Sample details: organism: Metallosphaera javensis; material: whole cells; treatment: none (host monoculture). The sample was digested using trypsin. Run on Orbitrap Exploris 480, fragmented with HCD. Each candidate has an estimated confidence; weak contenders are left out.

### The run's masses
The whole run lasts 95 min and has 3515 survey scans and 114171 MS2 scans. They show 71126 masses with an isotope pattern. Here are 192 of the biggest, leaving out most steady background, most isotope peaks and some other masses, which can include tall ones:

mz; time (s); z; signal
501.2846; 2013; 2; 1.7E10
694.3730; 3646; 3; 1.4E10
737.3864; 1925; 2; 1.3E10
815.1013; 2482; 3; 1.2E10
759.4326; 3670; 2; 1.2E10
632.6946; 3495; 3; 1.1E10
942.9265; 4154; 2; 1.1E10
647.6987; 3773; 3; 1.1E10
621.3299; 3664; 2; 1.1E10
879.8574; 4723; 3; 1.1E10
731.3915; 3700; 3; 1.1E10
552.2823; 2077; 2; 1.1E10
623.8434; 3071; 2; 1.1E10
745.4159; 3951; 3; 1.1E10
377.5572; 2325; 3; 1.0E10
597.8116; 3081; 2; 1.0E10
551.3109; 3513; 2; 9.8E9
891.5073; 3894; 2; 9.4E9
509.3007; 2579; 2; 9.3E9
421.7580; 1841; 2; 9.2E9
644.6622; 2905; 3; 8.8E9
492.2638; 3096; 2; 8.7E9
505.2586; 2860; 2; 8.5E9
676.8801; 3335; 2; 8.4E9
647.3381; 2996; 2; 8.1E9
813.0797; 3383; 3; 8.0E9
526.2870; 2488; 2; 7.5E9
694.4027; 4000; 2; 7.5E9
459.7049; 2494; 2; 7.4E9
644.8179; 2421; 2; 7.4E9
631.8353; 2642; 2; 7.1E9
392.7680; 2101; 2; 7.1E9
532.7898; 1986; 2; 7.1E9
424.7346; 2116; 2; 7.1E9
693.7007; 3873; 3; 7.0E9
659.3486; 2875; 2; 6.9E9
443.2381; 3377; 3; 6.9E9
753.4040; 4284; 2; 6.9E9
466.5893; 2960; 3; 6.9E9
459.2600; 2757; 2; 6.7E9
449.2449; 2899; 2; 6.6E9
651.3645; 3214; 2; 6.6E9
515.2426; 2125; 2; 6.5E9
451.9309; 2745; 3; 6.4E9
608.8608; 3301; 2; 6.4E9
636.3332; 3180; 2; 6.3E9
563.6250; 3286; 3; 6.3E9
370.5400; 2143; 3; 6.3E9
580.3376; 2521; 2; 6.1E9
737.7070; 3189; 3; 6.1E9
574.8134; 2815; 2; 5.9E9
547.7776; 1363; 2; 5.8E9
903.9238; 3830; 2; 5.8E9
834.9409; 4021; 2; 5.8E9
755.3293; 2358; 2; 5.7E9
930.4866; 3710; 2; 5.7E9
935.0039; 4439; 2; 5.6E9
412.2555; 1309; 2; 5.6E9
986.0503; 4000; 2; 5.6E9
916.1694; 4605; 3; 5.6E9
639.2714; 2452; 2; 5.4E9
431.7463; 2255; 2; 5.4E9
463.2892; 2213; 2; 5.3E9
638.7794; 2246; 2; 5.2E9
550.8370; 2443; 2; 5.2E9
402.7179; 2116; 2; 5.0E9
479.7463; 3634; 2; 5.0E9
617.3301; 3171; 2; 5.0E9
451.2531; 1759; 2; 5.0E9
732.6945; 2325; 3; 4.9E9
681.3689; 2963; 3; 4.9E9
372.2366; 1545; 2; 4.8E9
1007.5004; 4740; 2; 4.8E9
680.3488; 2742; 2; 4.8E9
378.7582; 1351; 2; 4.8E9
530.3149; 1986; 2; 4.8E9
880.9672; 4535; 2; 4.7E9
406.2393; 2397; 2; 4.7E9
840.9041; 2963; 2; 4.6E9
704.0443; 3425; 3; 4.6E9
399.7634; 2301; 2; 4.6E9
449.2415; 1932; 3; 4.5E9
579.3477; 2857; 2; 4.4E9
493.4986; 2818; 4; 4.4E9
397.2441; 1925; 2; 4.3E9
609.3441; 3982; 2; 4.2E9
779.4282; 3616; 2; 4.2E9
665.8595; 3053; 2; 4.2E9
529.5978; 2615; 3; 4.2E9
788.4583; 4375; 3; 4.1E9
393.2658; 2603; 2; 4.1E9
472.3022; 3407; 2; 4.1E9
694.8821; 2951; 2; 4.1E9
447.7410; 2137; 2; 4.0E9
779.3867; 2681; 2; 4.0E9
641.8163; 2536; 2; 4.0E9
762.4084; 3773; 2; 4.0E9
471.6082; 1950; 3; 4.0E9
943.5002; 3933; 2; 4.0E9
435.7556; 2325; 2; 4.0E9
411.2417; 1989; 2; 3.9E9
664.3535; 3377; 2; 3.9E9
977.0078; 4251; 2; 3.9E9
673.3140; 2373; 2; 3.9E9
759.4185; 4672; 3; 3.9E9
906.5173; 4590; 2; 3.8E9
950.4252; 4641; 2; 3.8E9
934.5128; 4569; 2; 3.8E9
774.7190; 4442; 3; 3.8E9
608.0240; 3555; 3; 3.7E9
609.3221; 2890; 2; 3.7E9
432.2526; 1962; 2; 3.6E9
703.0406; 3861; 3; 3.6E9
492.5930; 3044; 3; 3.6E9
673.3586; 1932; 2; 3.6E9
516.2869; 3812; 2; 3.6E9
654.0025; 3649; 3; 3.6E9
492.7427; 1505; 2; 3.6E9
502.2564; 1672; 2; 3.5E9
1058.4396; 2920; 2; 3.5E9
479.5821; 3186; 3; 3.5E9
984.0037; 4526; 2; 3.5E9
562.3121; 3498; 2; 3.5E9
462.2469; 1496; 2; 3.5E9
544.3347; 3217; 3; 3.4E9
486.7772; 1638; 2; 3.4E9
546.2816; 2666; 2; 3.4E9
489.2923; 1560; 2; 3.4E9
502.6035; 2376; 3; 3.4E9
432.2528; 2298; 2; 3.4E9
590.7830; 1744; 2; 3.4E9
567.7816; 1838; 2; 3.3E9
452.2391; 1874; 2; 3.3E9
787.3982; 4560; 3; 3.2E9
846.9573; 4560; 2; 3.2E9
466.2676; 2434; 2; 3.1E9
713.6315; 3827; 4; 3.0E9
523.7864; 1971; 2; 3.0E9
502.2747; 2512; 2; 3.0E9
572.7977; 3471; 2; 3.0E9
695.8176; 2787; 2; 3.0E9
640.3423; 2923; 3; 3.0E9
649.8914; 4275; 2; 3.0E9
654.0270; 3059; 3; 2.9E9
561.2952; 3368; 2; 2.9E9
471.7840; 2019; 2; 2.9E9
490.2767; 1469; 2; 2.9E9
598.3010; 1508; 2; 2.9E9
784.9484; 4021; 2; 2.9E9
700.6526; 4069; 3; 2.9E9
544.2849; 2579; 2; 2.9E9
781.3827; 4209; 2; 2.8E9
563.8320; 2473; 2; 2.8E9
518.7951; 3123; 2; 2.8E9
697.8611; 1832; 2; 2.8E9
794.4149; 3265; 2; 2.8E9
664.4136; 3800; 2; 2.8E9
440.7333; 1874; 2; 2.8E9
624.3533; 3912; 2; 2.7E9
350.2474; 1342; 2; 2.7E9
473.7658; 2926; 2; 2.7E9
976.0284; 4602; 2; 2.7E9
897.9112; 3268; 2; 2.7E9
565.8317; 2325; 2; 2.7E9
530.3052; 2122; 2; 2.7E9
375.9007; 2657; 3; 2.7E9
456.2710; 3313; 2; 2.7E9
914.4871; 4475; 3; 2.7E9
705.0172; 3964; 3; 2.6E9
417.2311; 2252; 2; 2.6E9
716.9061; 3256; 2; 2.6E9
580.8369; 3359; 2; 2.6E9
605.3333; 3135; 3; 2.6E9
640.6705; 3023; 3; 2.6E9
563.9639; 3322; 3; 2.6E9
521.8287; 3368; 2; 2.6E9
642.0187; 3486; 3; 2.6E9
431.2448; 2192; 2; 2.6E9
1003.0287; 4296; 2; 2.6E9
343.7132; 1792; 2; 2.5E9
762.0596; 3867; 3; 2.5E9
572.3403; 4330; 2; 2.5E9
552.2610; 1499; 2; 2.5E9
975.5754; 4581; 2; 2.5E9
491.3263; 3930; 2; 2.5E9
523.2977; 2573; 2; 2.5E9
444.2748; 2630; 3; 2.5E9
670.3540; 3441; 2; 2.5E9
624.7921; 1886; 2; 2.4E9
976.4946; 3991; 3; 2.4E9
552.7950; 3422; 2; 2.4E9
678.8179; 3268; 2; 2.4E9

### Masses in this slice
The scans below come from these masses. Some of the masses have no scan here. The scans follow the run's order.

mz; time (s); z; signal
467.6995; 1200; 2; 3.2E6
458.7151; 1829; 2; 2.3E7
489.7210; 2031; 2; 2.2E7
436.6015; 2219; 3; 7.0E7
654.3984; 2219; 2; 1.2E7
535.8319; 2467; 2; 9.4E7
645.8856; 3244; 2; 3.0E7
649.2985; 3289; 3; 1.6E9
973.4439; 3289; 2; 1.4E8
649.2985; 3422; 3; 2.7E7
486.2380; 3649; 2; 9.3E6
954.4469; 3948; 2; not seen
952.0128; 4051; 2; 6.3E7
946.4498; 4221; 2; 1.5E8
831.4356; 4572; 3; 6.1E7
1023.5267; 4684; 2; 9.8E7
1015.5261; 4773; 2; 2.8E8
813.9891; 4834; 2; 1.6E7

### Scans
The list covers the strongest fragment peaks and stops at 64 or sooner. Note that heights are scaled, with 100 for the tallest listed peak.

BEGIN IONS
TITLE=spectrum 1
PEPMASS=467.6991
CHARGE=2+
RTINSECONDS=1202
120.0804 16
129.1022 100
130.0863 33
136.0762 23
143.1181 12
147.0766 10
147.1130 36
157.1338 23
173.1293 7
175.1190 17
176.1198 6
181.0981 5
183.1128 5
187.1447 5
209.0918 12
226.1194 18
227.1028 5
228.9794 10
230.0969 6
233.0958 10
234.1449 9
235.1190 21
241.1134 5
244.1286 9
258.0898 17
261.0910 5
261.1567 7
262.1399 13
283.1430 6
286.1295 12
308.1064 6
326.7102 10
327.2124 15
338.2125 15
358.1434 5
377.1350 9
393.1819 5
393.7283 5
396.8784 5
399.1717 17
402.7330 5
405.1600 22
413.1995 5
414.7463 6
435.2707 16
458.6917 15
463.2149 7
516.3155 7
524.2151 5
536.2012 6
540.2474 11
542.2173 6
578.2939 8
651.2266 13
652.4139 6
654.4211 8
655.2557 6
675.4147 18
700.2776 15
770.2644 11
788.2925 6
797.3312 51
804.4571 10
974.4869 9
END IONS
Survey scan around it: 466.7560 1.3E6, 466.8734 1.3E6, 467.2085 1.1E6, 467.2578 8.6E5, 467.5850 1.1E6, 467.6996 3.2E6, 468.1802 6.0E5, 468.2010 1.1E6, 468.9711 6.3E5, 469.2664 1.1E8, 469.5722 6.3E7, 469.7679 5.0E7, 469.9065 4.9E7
Assignment: HPC(cam)FMDK
Est. probability: 99%
Also possible: -
What each peak is: 147.1130 = y1+, 262.1399 = y2+, 393.1819 = y3+, 540.2474 = y4+, 700.2776 = y5+, 797.3312 = y6+, 399.1717 = y6++, 235.1190 = b2+, 542.2173 = b4+, 788.2925 = b6+, 129.1022 = y1-H2O+, 130.0863 = y1-NH3+, 244.1286 = y2-H2O+, 377.1350 = b3-H2O+, 524.2151 = b4-H2O+, 655.2557 = b5-H2O+, 770.2644 = b6-H2O+, 458.6917 = prec-H2O++, 405.1600 = int. PC(cam)F, 536.2012 = int. PC(cam)FM, 651.2266 = int. PC(cam)FMD, 120.0804 = imm(F)

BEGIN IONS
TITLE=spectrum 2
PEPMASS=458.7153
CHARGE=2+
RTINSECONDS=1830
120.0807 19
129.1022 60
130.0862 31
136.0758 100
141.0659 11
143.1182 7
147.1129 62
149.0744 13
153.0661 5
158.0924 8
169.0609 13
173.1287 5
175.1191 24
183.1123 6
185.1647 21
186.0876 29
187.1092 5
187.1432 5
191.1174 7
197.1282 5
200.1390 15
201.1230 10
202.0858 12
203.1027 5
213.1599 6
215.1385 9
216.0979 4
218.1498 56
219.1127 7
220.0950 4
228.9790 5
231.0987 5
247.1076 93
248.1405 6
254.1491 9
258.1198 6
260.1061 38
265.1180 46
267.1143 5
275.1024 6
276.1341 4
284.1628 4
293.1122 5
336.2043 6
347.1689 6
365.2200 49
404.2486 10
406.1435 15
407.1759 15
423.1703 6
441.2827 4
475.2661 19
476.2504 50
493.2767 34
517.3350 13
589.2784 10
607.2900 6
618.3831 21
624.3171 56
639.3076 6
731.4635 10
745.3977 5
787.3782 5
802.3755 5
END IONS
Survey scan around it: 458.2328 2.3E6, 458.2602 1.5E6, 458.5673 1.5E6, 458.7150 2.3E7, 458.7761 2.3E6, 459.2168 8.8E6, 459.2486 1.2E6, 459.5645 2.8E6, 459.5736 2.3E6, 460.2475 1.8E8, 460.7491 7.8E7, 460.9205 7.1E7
Assignment: EYMQFAK
Est. probability: 98%
Also possible: -
What each peak is: 147.1129 = y1+, 218.1498 = y2+, 365.2200 = y3+, 493.2767 = y4+, 624.3171 = y5+, 787.3782 = y6+, 293.1122 = b2+, 129.1022 = y1-H2O+, 130.0862 = y1-NH3+, 200.1390 = y2-H2O+, 201.1230 = y2-NH3+, 475.2661 = y4-H2O+, 476.2504 = y4-NH3+, 607.2900 = y5-NH3+, 275.1024 = b2-H2O+, 406.1435 = b3-H2O+, 265.1180 = a2+, 191.1174 = int. FA-CO, 219.1127 = int. FA, 248.1405 = int. QF-CO, 260.1061 = int. MQ, 276.1341 = int. QF, 347.1689 = int. QFA, 407.1759 = int. MQF, 423.1703 = int. YMQ, 120.0807 = imm(F), 136.0758 = imm(Y)

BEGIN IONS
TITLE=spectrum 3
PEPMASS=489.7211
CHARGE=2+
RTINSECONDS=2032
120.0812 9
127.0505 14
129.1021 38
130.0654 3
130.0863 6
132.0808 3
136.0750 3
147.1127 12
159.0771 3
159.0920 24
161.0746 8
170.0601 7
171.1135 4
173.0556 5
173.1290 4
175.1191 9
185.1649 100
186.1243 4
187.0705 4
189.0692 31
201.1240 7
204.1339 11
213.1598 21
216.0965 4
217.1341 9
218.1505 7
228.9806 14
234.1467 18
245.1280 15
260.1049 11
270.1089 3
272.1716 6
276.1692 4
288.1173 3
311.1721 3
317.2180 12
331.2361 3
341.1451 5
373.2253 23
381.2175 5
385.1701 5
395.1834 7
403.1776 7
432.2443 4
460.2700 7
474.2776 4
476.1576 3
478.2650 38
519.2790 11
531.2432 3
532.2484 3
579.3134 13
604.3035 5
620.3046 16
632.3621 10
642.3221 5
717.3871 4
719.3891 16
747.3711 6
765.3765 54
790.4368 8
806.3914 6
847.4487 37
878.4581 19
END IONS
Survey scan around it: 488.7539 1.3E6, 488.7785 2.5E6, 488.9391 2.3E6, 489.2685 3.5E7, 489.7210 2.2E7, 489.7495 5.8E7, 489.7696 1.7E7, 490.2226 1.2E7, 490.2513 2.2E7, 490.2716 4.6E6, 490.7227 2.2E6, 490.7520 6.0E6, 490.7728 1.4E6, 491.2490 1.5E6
Assignment: GDWC(cam)ELAK
Est. probability: 90%
Also possible: -
What each peak is: 147.1127 = y1+, 218.1505 = y2+, 331.2361 = y3+, 460.2700 = y4+, 620.3046 = y5+, 806.3914 = y6+, 173.0556 = b2+, 129.1021 = y1-H2O+, 130.0863 = y1-NH3+, 201.1240 = y2-NH3+, 395.1834 = y6-NH3++, 159.0920 = imm(W)

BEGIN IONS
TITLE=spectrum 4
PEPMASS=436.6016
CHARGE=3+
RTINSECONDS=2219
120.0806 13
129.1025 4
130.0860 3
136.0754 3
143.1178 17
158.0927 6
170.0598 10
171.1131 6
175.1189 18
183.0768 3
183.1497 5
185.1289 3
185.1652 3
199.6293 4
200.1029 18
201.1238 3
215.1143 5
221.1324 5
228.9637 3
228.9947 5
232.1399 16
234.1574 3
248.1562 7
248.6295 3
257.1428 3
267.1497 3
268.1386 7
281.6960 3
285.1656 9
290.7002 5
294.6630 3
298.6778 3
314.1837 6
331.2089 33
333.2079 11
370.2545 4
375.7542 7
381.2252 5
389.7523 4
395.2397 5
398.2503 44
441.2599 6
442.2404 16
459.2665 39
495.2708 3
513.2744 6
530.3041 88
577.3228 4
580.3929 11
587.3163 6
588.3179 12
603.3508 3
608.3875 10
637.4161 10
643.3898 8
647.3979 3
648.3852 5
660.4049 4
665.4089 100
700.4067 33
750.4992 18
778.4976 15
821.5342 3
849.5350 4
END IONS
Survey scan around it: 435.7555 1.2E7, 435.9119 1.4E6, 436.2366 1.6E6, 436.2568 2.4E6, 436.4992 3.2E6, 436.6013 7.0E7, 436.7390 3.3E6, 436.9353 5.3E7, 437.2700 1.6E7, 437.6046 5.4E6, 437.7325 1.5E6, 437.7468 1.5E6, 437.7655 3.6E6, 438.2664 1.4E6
Assignment: QRLPLGIAQVGR
Est. probability: 99%
Also possible: -
What each peak is: 175.1189 = y1+, 232.1399 = y2+, 331.2089 = y3+, 459.2665 = y4+, 530.3041 = y5+, 643.3898 = y6+, 700.4067 = y7+, 285.1656 = b2+, 398.2503 = b3+, 199.6293 = b3++, 248.1562 = b4++, 608.3875 = b5+, 665.4089 = b6+, 333.2079 = b6++, 778.4976 = b7+, 389.7523 = b7++, 849.5350 = b8+, 158.0927 = y1-NH3+, 215.1143 = y2-NH3+, 314.1837 = y3-NH3+, 441.2599 = y4-H2O+, 442.2404 = y4-NH3+, 513.2744 = y5-NH3+, 257.1428 = y5-NH3++, 268.1386 = b2-NH3+, 381.2252 = b3-NH3+, 647.3979 = b6-H2O+, 648.3852 = b6-NH3+, 370.2545 = a3+, 580.3929 = a5+, 637.4161 = a6+, 750.4992 = a7+, 821.5342 = a8+, 143.1178 = int. LG-CO, 171.1131 = int. LG, 185.1289 = int. IA, 200.1029 = int. AQ

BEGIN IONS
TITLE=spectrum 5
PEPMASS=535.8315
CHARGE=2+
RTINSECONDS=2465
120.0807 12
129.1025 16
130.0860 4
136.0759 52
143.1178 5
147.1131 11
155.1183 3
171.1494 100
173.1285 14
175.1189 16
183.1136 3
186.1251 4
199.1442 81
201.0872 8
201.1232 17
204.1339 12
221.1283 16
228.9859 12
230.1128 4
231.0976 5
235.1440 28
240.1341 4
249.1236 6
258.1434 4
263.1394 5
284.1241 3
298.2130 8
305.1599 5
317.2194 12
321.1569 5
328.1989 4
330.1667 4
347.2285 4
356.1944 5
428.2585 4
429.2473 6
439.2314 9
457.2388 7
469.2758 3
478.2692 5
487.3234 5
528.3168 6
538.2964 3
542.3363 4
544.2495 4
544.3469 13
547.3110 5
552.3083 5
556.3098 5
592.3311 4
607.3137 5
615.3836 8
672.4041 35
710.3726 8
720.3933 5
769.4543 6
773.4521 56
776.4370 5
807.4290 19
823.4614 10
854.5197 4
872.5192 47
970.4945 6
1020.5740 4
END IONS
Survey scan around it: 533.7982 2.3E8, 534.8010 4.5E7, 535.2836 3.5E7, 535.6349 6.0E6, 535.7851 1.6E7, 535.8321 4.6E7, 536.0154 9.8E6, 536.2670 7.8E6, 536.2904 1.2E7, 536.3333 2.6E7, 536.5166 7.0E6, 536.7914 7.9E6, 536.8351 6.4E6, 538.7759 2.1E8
Assignment: VVVTGAGGLLGK
Est. probability: 99%
Also possible: -
What each peak is: 147.1131 = y1+, 204.1339 = y2+, 317.2194 = y3+, 487.3234 = y5+, 544.3469 = y6+, 615.3836 = y7+, 672.4041 = y8+, 773.4521 = y9+, 872.5192 = y10+, 199.1442 = b2+, 298.2130 = b3+, 129.1025 = y1-H2O+, 130.0860 = y1-NH3+, 186.1251 = y2-H2O+, 171.1494 = a2+, 173.1285 = int. VT-CO, 183.1136 = int. VT-H2O, 201.1232 = int. VT, 230.1128 = int. TGA, 240.1341 = int. VTG-H2O, 258.1434 = int. VTG
Likely interfering peptide: VYSLEMTVK (2+), giving 263.1394 = b2+, 347.2285 = y3+, 478.2692 = y4+, 607.3137 = y5+, 720.3933 = y6+, 807.4290 = y7+, 970.4945 = y8+

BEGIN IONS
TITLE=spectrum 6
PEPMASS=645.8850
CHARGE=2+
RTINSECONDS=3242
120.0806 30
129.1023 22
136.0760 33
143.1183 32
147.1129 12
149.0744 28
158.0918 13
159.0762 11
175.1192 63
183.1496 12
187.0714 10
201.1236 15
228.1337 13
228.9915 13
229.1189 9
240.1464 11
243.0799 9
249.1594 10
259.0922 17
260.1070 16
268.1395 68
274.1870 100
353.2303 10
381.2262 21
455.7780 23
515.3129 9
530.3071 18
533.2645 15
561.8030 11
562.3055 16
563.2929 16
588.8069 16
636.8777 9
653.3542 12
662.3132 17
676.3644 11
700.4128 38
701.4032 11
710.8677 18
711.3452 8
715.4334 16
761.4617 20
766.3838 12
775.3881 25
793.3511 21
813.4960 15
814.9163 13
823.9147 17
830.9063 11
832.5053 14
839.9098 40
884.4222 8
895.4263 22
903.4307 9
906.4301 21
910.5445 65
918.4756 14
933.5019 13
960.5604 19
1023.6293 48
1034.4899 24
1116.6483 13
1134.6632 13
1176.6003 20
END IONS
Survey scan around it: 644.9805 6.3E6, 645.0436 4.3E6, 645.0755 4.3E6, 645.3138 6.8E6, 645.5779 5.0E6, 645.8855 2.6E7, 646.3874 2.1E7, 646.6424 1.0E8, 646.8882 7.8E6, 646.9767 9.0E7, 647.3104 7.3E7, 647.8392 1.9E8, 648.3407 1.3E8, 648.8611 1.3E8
Against scan 4, the neutral mass is about 17.03 Da lighter. The peaks in common include scan 4's y1+, y5+ and y7+. Shifted by that mass: scan 4's b2+ to 268.1395, b3+ to 381.2262, b7+ to 761.4617, b8+ to 832.5053.
Assignment: (pyro)-QRLPLGIAQVGR
Est. probability: 99%
Also possible: -
What each peak is: 175.1192 = y1+, 530.3071 = y5+, 700.4128 = y7+, 813.4960 = y8+, 910.5445 = y9+, 455.7780 = y9++, 1023.6293 = y10+, 268.1395 = b2+, 381.2262 = b3+, 761.4617 = b7+, 832.5053 = b8+, 960.5604 = b9+, 1116.6483 = b11+, 158.0918 = y1-NH3+, 240.1464 = a2+, 353.2303 = a3+, 636.8777 = prec-H2O++

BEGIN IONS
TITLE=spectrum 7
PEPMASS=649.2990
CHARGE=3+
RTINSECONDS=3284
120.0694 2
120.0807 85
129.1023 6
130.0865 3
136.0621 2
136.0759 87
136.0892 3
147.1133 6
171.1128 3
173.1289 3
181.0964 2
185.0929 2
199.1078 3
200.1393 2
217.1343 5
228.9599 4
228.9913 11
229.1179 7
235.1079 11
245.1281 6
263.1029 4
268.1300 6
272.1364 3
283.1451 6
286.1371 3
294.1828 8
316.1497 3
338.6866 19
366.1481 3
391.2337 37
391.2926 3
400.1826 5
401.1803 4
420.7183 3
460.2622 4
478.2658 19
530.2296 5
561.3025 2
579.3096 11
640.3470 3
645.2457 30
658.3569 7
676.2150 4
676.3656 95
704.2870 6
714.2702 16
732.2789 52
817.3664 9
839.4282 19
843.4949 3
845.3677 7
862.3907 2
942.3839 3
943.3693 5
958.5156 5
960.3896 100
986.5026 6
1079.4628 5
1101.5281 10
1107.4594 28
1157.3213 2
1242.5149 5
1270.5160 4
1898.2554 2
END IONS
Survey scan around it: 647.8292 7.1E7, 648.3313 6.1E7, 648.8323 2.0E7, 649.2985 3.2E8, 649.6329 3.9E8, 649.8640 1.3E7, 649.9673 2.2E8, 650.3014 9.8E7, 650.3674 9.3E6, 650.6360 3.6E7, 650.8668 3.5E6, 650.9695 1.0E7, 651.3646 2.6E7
Assignment: RDEEDSIDFYPTSPFK
Est. probability: 99%
Also possible: -
What each peak is: 147.1133 = y1+, 294.1828 = y2+, 391.2337 = y3+, 478.2658 = y4+, 579.3096 = y5+, 676.3656 = y6+, 338.6866 = y6++, 839.4282 = y7+, 986.5026 = y8+, 1101.5281 = y9+, 272.1364 = b2+, 401.1803 = b3+, 530.2296 = b4+, 645.2457 = b5+, 732.2789 = b6+, 845.3677 = b7+, 960.3896 = b8+, 1107.4594 = b9+, 1270.5160 = b10+, 129.1023 = y1-H2O+, 130.0865 = y1-NH3+, 460.2622 = y4-H2O+, 561.3025 = y5-H2O+, 658.3569 = y6-H2O+, 714.2702 = b6-H2O+, 942.3839 = b8-H2O+, 943.3693 = b8-NH3+, 704.2870 = a6+, 817.3664 = a7+, 1079.4628 = a9+, 171.1128 = int. PT-CO, 181.0964 = int. PT-H2O, 185.0929 = int. SP, 199.1078 = int. PT, 217.1343 = int. PF-CO, 229.1179 = int. ID, 235.1079 = int. DF-CO, 245.1281 = int. PF, 263.1029 = int. DF, 268.1300 = int. PTS-H2O, 286.1371 = int. PTS, 316.1497 = int. DSI, 120.0807 = imm(F), 136.0759 = imm(Y)

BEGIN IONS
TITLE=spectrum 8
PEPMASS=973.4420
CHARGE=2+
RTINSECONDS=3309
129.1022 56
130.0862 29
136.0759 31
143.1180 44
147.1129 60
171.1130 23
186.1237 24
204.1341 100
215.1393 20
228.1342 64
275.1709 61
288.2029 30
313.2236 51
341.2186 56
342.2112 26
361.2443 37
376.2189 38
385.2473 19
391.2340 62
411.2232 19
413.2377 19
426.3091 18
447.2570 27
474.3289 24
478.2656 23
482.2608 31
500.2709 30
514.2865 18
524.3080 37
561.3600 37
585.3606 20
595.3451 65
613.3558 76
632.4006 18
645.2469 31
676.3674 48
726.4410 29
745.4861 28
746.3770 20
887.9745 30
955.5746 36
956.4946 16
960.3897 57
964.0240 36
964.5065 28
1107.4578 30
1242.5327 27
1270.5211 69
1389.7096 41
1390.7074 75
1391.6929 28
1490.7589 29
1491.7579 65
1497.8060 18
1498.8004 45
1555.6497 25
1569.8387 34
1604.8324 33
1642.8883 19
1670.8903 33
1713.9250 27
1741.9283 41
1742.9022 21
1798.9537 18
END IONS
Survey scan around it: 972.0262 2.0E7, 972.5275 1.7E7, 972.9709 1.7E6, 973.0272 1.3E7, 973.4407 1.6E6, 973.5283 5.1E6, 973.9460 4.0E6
The same neutral mass as scan 7, at another charge and at about the same time. The peaks in common include scan 7's b5+, b8+, b9+, b10+, y1+, y3+, y4+ and y6+.
Assignment: RDEEDSIDFYPTSPFK
Est. probability: 90%
Also possible: -
What each peak is: 147.1129 = y1+, 391.2340 = y3+, 478.2656 = y4+, 676.3674 = y6+, 645.2469 = b5+, 960.3897 = b8+, 1107.4578 = b9+, 1270.5211 = b10+, 1555.6497 = b13+, 129.1022 = y1-H2O+, 130.0862 = y1-NH3+, 1242.5327 = a10+, 136.0759 = imm(Y)

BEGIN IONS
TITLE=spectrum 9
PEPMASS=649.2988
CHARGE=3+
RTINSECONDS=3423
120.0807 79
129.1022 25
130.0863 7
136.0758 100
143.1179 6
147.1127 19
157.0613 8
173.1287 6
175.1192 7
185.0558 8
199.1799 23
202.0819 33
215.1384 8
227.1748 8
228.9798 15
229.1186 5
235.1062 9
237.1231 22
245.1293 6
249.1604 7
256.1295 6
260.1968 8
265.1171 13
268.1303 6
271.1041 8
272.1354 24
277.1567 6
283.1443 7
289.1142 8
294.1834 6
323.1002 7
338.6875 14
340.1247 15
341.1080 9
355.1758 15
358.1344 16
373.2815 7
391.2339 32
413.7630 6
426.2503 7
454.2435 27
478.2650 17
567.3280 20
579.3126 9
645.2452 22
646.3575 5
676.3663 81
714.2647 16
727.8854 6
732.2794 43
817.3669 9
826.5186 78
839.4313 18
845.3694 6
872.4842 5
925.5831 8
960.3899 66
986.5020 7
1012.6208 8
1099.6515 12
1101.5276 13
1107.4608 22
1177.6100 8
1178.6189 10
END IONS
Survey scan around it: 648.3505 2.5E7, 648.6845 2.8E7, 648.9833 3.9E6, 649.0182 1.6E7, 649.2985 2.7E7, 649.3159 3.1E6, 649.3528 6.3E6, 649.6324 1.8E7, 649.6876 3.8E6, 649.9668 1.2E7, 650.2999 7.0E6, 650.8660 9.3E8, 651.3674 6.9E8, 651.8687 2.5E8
Same precursor as scan 7, but 2 min later. Recurring here: that scan's y3+, y4+, y5+, y6+, y6++, y7+, y8+ and y9+.
Assignment: RDEEDSIDFYPTSPFK
Est. probability: 99%
Also possible: -
What each peak is: 147.1127 = y1+, 294.1834 = y2+, 391.2339 = y3+, 478.2650 = y4+, 579.3126 = y5+, 676.3663 = y6+, 338.6875 = y6++, 839.4313 = y7+, 986.5020 = y8+, 1101.5276 = y9+, 272.1354 = b2+, 645.2452 = b5+, 732.2794 = b6+, 845.3694 = b7+, 960.3899 = b8+, 1107.4608 = b9+, 129.1022 = y1-H2O+, 130.0863 = y1-NH3+, 277.1567 = y2-NH3+, 714.2647 = b6-H2O+, 358.1344 = b6-NH3++, 817.3669 = a7+, 229.1186 = int. ID, 245.1293 = int. PF, 120.0807 = imm(F), 136.0758 = imm(Y)

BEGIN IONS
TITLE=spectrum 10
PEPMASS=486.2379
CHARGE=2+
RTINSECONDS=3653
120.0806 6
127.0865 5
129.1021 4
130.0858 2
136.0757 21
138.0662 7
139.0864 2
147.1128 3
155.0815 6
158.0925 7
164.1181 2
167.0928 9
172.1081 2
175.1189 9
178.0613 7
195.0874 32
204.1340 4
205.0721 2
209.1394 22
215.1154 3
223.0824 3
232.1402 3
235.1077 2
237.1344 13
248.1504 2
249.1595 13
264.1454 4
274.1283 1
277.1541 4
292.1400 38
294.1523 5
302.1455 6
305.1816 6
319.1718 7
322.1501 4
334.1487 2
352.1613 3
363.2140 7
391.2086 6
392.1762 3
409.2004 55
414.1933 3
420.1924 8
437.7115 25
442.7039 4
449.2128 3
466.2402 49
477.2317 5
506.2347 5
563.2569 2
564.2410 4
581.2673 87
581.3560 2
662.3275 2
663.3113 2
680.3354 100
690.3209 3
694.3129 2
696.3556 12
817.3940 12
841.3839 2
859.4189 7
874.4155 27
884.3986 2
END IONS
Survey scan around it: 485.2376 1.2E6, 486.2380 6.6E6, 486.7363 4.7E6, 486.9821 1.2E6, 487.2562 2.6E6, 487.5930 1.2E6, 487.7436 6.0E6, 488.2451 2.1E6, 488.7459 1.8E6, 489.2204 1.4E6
Assignment: PGHVDFSGR
Est. probability: 99%
Also possible: -
What each peak is: 175.1189 = y1+, 232.1402 = y2+, 319.1718 = y3+, 466.2402 = y4+, 581.2673 = y5+, 680.3354 = y6+, 817.3940 = y7+, 409.2004 = y7++, 874.4155 = y8+, 437.7115 = y8++, 155.0815 = b2+, 292.1400 = b3+, 391.2086 = b4+, 506.2347 = b5+, 158.0925 = y1-NH3+, 215.1154 = y2-NH3+, 302.1455 = y3-NH3+, 449.2128 = y4-NH3+, 563.2569 = y5-H2O+, 564.2410 = y5-NH3+, 662.3275 = y6-H2O+, 663.3113 = y6-NH3+, 274.1283 = b3-H2O+, 127.0865 = a2+, 264.1454 = a3+, 363.2140 = a4+, 477.2317 = prec-H2O++, 167.0928 = int. GH-CO, 195.0874 = int. GH, 209.1394 = int. HV-CO, 235.1077 = int. FS, 237.1344 = int. HV, 352.1613 = int. HVD, 120.0806 = imm(F)

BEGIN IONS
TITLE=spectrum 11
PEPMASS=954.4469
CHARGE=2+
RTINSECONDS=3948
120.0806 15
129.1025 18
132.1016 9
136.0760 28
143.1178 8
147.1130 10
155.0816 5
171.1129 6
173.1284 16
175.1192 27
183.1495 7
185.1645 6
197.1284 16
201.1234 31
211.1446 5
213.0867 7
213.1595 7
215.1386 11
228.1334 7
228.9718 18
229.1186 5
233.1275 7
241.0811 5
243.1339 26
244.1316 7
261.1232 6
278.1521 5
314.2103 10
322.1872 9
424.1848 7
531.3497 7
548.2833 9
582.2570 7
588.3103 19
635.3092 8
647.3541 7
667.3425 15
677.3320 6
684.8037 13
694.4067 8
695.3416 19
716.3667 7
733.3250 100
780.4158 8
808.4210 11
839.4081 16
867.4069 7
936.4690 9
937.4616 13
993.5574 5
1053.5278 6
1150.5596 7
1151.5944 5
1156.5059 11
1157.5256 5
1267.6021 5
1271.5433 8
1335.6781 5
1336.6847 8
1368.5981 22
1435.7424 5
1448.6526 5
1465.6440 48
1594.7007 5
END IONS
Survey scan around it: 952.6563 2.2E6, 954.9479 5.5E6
Assignment: SLIEPPDWSTM(ox)SPEFR
Est. probability: 95%
Also possible: -
What each peak is: 175.1192 = y1+, 322.1872 = y2+, 548.2833 = y4+, 635.3092 = y5+, 1156.5059 = y9+, 1271.5433 = y10+, 1368.5981 = y11+, 684.8037 = y11++, 1465.6440 = y12+, 733.3250 = y12++, 1594.7007 = y13+, 201.1234 = b2+, 314.2103 = b3+, 173.1284 = a2+, 213.0867 = int. PD, 215.1386 = int. IE-CO, 243.1339 = int. IE, 120.0806 = imm(F)

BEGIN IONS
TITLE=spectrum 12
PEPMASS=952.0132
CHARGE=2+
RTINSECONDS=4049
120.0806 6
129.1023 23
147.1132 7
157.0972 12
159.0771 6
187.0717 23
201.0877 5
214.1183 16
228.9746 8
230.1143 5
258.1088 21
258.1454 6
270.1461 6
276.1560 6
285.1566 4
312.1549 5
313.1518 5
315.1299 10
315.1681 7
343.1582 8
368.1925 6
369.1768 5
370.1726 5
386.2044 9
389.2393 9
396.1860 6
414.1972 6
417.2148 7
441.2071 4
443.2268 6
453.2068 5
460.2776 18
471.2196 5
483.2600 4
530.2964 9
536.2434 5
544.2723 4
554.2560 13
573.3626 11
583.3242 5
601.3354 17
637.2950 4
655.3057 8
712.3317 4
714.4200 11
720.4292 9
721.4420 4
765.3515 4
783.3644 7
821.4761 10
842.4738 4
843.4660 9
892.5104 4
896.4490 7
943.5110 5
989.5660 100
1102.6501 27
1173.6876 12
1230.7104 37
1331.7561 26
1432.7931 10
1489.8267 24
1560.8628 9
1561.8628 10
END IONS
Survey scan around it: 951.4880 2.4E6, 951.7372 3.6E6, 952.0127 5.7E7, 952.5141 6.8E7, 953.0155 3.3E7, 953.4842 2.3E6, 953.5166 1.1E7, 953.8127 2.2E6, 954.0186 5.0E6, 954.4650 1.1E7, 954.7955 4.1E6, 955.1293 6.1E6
Assignment: GVGEAGTTGALPATFIALEK
Est. probability: 99%
Also possible: -
What each peak is: 147.1132 = y1+, 276.1560 = y2+, 389.2393 = y3+, 460.2776 = y4+, 573.3626 = y5+, 720.4292 = y6+, 821.4761 = y7+, 892.5104 = y8+, 989.5660 = y9+, 1102.6501 = y10+, 1173.6876 = y11+, 1230.7104 = y12+, 1331.7561 = y13+, 1432.7931 = y14+, 1489.8267 = y15+, 1560.8628 = y16+, 157.0972 = b2+, 214.1183 = b3+, 343.1582 = b4+, 414.1972 = b5+, 471.2196 = b6+, 258.1454 = y2-H2O+, 396.1860 = b5-H2O+, 453.2068 = b6-H2O+, 554.2560 = b7-H2O+, 655.3057 = b8-H2O+, 712.3317 = b9-H2O+, 783.3644 = b10-H2O+, 896.4490 = b11-H2O+, 129.1023 = a2+, 315.1681 = a4+, 386.2044 = a5+, 443.2268 = a6+, 159.0771 = int. GT, 187.0717 = int. GE, 201.0877 = int. EA, 230.1143 = int. AGT, 258.1088 = int. GEA, 270.1461 = int. PAT, 315.1299 = int. GEAG, 417.2148 = int. PATF, 530.2964 = int. PATFI, 601.3354 = int. PATFIA, 120.0806 = imm(F), 1561.8628 = y16+ isotope

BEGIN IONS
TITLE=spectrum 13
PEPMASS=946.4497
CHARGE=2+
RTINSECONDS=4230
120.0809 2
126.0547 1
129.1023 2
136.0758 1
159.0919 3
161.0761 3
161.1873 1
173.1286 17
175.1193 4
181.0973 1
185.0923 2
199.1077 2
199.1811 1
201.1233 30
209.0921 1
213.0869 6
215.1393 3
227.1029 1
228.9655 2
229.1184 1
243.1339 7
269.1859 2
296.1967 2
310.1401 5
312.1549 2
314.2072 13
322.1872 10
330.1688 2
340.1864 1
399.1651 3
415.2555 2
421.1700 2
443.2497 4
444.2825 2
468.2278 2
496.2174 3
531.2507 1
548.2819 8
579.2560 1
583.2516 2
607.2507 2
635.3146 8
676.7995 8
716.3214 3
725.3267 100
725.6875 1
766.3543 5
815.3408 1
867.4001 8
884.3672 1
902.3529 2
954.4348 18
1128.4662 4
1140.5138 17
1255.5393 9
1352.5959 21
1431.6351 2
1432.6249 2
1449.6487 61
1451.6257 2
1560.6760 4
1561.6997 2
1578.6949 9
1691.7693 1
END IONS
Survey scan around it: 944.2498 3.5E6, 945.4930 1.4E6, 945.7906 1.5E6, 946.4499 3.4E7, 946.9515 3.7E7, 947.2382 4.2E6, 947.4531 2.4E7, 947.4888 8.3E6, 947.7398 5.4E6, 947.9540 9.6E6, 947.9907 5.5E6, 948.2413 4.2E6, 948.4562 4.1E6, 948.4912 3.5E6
Compared with scan 11, the neutral mass is about 15.99 Da lighter. The peaks in common include scan 11's b2+, b3+, y1+, y2+, y4+ and y5+. Shifted by that mass, divided by the ion's charge: that scan's y9+ to 1140.5138, y10+ to 1255.5393, y11+ to 1352.5959, y11++ to 676.7995, y12+ to 1449.6487.
Assignment: SLIEPPDWSTMSPEFR
Est. probability: 99%
Also possible: -
What each peak is: 175.1193 = y1+, 322.1872 = y2+, 548.2819 = y4+, 635.3146 = y5+, 766.3543 = y6+, 867.4001 = y7+, 954.4348 = y8+, 1140.5138 = y9+, 1255.5393 = y10+, 1352.5959 = y11+, 676.7995 = y11++, 1449.6487 = y12+, 725.3267 = y12++, 1578.6949 = y13+, 1691.7693 = y14+, 201.1233 = b2+, 314.2072 = b3+, 443.2497 = b4+, 531.2507 = y4-NH3+, 1431.6351 = y12-H2O+, 1432.6249 = y12-NH3+, 716.3214 = y12-H2O++, 1560.6760 = y13-H2O+, 296.1967 = b3-H2O+, 173.1286 = a2+, 415.2555 = a4+, 185.0923 = int. SP, 199.1077 = int. EP-CO, 209.0921 = int. EP-H2O, 213.0869 = int. PD, 215.1393 = int. IE-CO, 227.1029 = int. EP, 243.1339 = int. IE, 310.1401 = int. PPD, 340.1864 = int. IEP, 399.1651 = int. PDW, 496.2174 = int. PPDW, 583.2516 = int. PPDWS, 120.0809 = imm(F), 159.0919 = imm(W)

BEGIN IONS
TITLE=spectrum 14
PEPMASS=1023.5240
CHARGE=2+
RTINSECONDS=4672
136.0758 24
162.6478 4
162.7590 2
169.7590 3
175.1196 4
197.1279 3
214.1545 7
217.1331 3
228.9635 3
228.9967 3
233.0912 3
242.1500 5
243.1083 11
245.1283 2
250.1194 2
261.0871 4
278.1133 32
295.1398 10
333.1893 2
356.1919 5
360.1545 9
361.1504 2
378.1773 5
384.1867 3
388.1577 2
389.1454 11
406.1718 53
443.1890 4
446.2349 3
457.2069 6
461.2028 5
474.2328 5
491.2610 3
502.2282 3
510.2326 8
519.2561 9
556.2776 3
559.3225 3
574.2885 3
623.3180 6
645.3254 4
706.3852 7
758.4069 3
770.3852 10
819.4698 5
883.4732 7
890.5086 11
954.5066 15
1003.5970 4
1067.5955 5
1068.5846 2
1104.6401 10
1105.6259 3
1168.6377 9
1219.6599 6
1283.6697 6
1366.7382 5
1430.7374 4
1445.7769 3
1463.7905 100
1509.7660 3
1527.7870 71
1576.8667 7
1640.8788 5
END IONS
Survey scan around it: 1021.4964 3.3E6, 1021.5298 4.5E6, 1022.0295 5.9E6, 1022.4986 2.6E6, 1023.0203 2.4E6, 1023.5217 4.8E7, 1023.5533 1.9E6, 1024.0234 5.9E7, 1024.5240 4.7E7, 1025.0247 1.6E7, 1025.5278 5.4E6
Assignment: YNQLPFDTIALFISM(ox)TR
Est. probability: 99%
Also possible: -
What each peak is: 175.1196 = y1+, 510.2326 = y4+, 623.3180 = y5+, 770.3852 = y6+, 883.4732 = y7+, 954.5066 = y8+, 1067.5955 = y9+, 1168.6377 = y10+, 1283.6697 = y11+, 1430.7374 = y12+, 1527.7870 = y13+, 1640.8788 = y14+, 278.1133 = b2+, 406.1718 = b3+, 519.2561 = b4+, 446.2349 = y4-CH4SO+, 559.3225 = y5-CH4SO+, 706.3852 = y6-CH4SO+, 819.4698 = y7-CH4SO+, 890.5086 = y8-CH4SO+, 1003.5970 = y9-CH4SO+, 1104.6401 = y10-CH4SO+, 1219.6599 = y11-CH4SO+, 1366.7382 = y12-CH4SO+, 1463.7905 = y13-CH4SO+, 1509.7660 = y13-H2O+, 1576.8667 = y14-CH4SO+, 261.0871 = b2-NH3+, 388.1577 = b3-H2O+, 389.1454 = b3-NH3+, 502.2282 = b4-NH3+, 250.1194 = a2+, 378.1773 = a3+, 491.2610 = a4+, 214.1545 = int. QL-CO, 217.1331 = int. PF-CO, 242.1500 = int. QL, 243.1083 = int. NQ, 245.1283 = int. PF, 356.1919 = int. NQL, 360.1545 = int. PFD, 461.2028 = int. PFDT, 574.2885 = int. PFDTI, 645.3254 = int. PFDTIA, 136.0758 = imm(Y)

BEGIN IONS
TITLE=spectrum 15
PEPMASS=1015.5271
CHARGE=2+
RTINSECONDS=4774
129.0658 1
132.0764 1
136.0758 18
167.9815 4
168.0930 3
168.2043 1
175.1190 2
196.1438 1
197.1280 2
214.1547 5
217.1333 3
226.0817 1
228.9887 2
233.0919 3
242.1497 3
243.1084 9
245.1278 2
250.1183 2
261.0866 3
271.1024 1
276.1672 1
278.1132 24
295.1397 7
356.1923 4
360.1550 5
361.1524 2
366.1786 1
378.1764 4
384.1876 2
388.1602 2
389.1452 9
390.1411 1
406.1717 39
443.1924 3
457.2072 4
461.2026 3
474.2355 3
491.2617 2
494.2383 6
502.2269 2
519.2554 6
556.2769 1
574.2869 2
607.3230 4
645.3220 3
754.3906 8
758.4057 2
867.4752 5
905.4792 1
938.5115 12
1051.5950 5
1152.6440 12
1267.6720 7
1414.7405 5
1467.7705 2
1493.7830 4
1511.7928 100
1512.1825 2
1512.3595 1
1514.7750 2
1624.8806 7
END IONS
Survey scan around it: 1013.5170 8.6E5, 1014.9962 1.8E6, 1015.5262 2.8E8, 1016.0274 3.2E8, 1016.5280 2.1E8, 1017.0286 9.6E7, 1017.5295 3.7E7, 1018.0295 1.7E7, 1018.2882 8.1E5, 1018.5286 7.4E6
Compared with scan 14, the neutral mass is about 15.99 Da lighter. Recurring here: scan 14's b2+, b3+, b4+ and y1+. Shifted by that mass: that scan's y4+ to 494.2383, y5+ to 607.3230, y6+ to 754.3906, y7+ to 867.4752, y8+ to 938.5115.
Assignment: YNQLPFDTIALFISMTR
Est. probability: 99%
Also possible: -
What each peak is: 175.1190 = y1+, 276.1672 = y2+, 494.2383 = y4+, 607.3230 = y5+, 754.3906 = y6+, 867.4752 = y7+, 938.5115 = y8+, 1051.5950 = y9+, 1152.6440 = y10+, 1267.6720 = y11+, 1414.7405 = y12+, 1511.7928 = y13+, 1624.8806 = y14+, 278.1132 = b2+, 406.1717 = b3+, 519.2554 = b4+, 1493.7830 = y13-H2O+, 261.0866 = b2-NH3+, 388.1602 = b3-H2O+, 389.1452 = b3-NH3+, 502.2269 = b4-NH3+, 250.1183 = a2+, 378.1764 = a3+, 491.2617 = a4+, 214.1547 = int. QL-CO, 217.1333 = int. PF-CO, 242.1497 = int. QL, 243.1084 = int. NQ, 245.1278 = int. PF, 356.1923 = int. NQL, 360.1550 = int. PFD, 461.2026 = int. PFDT, 574.2869 = int. PFDTI, 645.3220 = int. PFDTIA, 136.0758 = imm(Y)

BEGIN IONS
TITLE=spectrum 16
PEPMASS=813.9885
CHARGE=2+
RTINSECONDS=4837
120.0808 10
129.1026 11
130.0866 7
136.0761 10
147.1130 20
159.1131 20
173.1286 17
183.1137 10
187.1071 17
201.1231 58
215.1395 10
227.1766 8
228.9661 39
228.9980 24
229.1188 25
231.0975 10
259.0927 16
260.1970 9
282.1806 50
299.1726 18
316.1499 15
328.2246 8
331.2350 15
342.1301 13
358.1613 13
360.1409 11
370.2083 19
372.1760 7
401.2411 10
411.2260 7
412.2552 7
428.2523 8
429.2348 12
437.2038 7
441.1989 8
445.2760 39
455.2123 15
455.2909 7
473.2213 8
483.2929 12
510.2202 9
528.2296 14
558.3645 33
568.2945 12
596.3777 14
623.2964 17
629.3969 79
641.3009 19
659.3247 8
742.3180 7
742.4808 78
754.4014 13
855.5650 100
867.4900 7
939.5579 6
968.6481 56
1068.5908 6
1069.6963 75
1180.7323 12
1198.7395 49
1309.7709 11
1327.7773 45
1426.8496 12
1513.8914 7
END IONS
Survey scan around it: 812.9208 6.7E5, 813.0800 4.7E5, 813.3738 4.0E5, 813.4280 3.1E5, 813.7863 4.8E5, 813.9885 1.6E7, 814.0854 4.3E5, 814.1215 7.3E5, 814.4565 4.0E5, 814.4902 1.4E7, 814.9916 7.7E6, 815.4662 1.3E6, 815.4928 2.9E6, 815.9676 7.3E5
Assignment: LSVEETILLALNALK
Est. probability: 99%
Also possible: -
What each peak is: 147.1130 = y1+, 260.1970 = y2+, 331.2350 = y3+, 445.2760 = y4+, 558.3645 = y5+, 629.3969 = y6+, 742.4808 = y7+, 855.5650 = y8+, 968.6481 = y9+, 1069.6963 = y10+, 1198.7395 = y11+, 1327.7773 = y12+, 1426.8496 = y13+, 1513.8914 = y14+, 201.1231 = b2+, 429.2348 = b4+, 659.3247 = b6+, 129.1026 = y1-H2O+, 130.0866 = y1-NH3+, 428.2523 = y4-NH3+, 1180.7323 = y11-H2O+, 1309.7709 = y12-H2O+, 183.1137 = b2-H2O+, 282.1806 = b3-H2O+, 411.2260 = b4-H2O+, 754.4014 = b7-H2O+, 173.1286 = a2+, 401.2411 = a4+, 159.1131 = int. SV-CO, 187.1071 = int. SV, 215.1395 = int. TI, 227.1766 = int. IL, 229.1188 = int. VE, 231.0975 = int. ET, 259.0927 = int. EE, 299.1726 = int. ALN, 316.1499 = int. SVE, 328.2246 = int. TIL, 342.1301 = int. EET-H2O, 358.1613 = int. VEE, 360.1409 = int. EET, 370.2083 = int. ALNA, 412.2552 = int. LALN, 473.2213 = int. EETI

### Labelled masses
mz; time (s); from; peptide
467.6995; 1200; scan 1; HPC(cam)FMDK
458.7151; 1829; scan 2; EYMQFAK
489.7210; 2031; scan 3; GDWC(cam)ELAK
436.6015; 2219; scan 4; QRLPLGIAQVGR
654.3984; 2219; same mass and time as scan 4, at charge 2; QRLPLGIAQVGR
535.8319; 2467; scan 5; VVVTGAGGLLGK
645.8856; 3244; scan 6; (pyro)-QRLPLGIAQVGR
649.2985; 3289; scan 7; RDEEDSIDFYPTSPFK
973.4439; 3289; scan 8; RDEEDSIDFYPTSPFK
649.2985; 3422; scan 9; RDEEDSIDFYPTSPFK
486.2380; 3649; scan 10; PGHVDFSGR
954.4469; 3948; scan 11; SLIEPPDWSTM(ox)SPEFR
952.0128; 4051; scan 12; GVGEAGTTGALPATFIALEK
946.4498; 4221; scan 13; SLIEPPDWSTMSPEFR
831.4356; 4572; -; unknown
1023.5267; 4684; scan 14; YNQLPFDTIALFISM(ox)TR
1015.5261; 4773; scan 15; YNQLPFDTIALFISMTR
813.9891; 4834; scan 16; LSVEETILLALNALK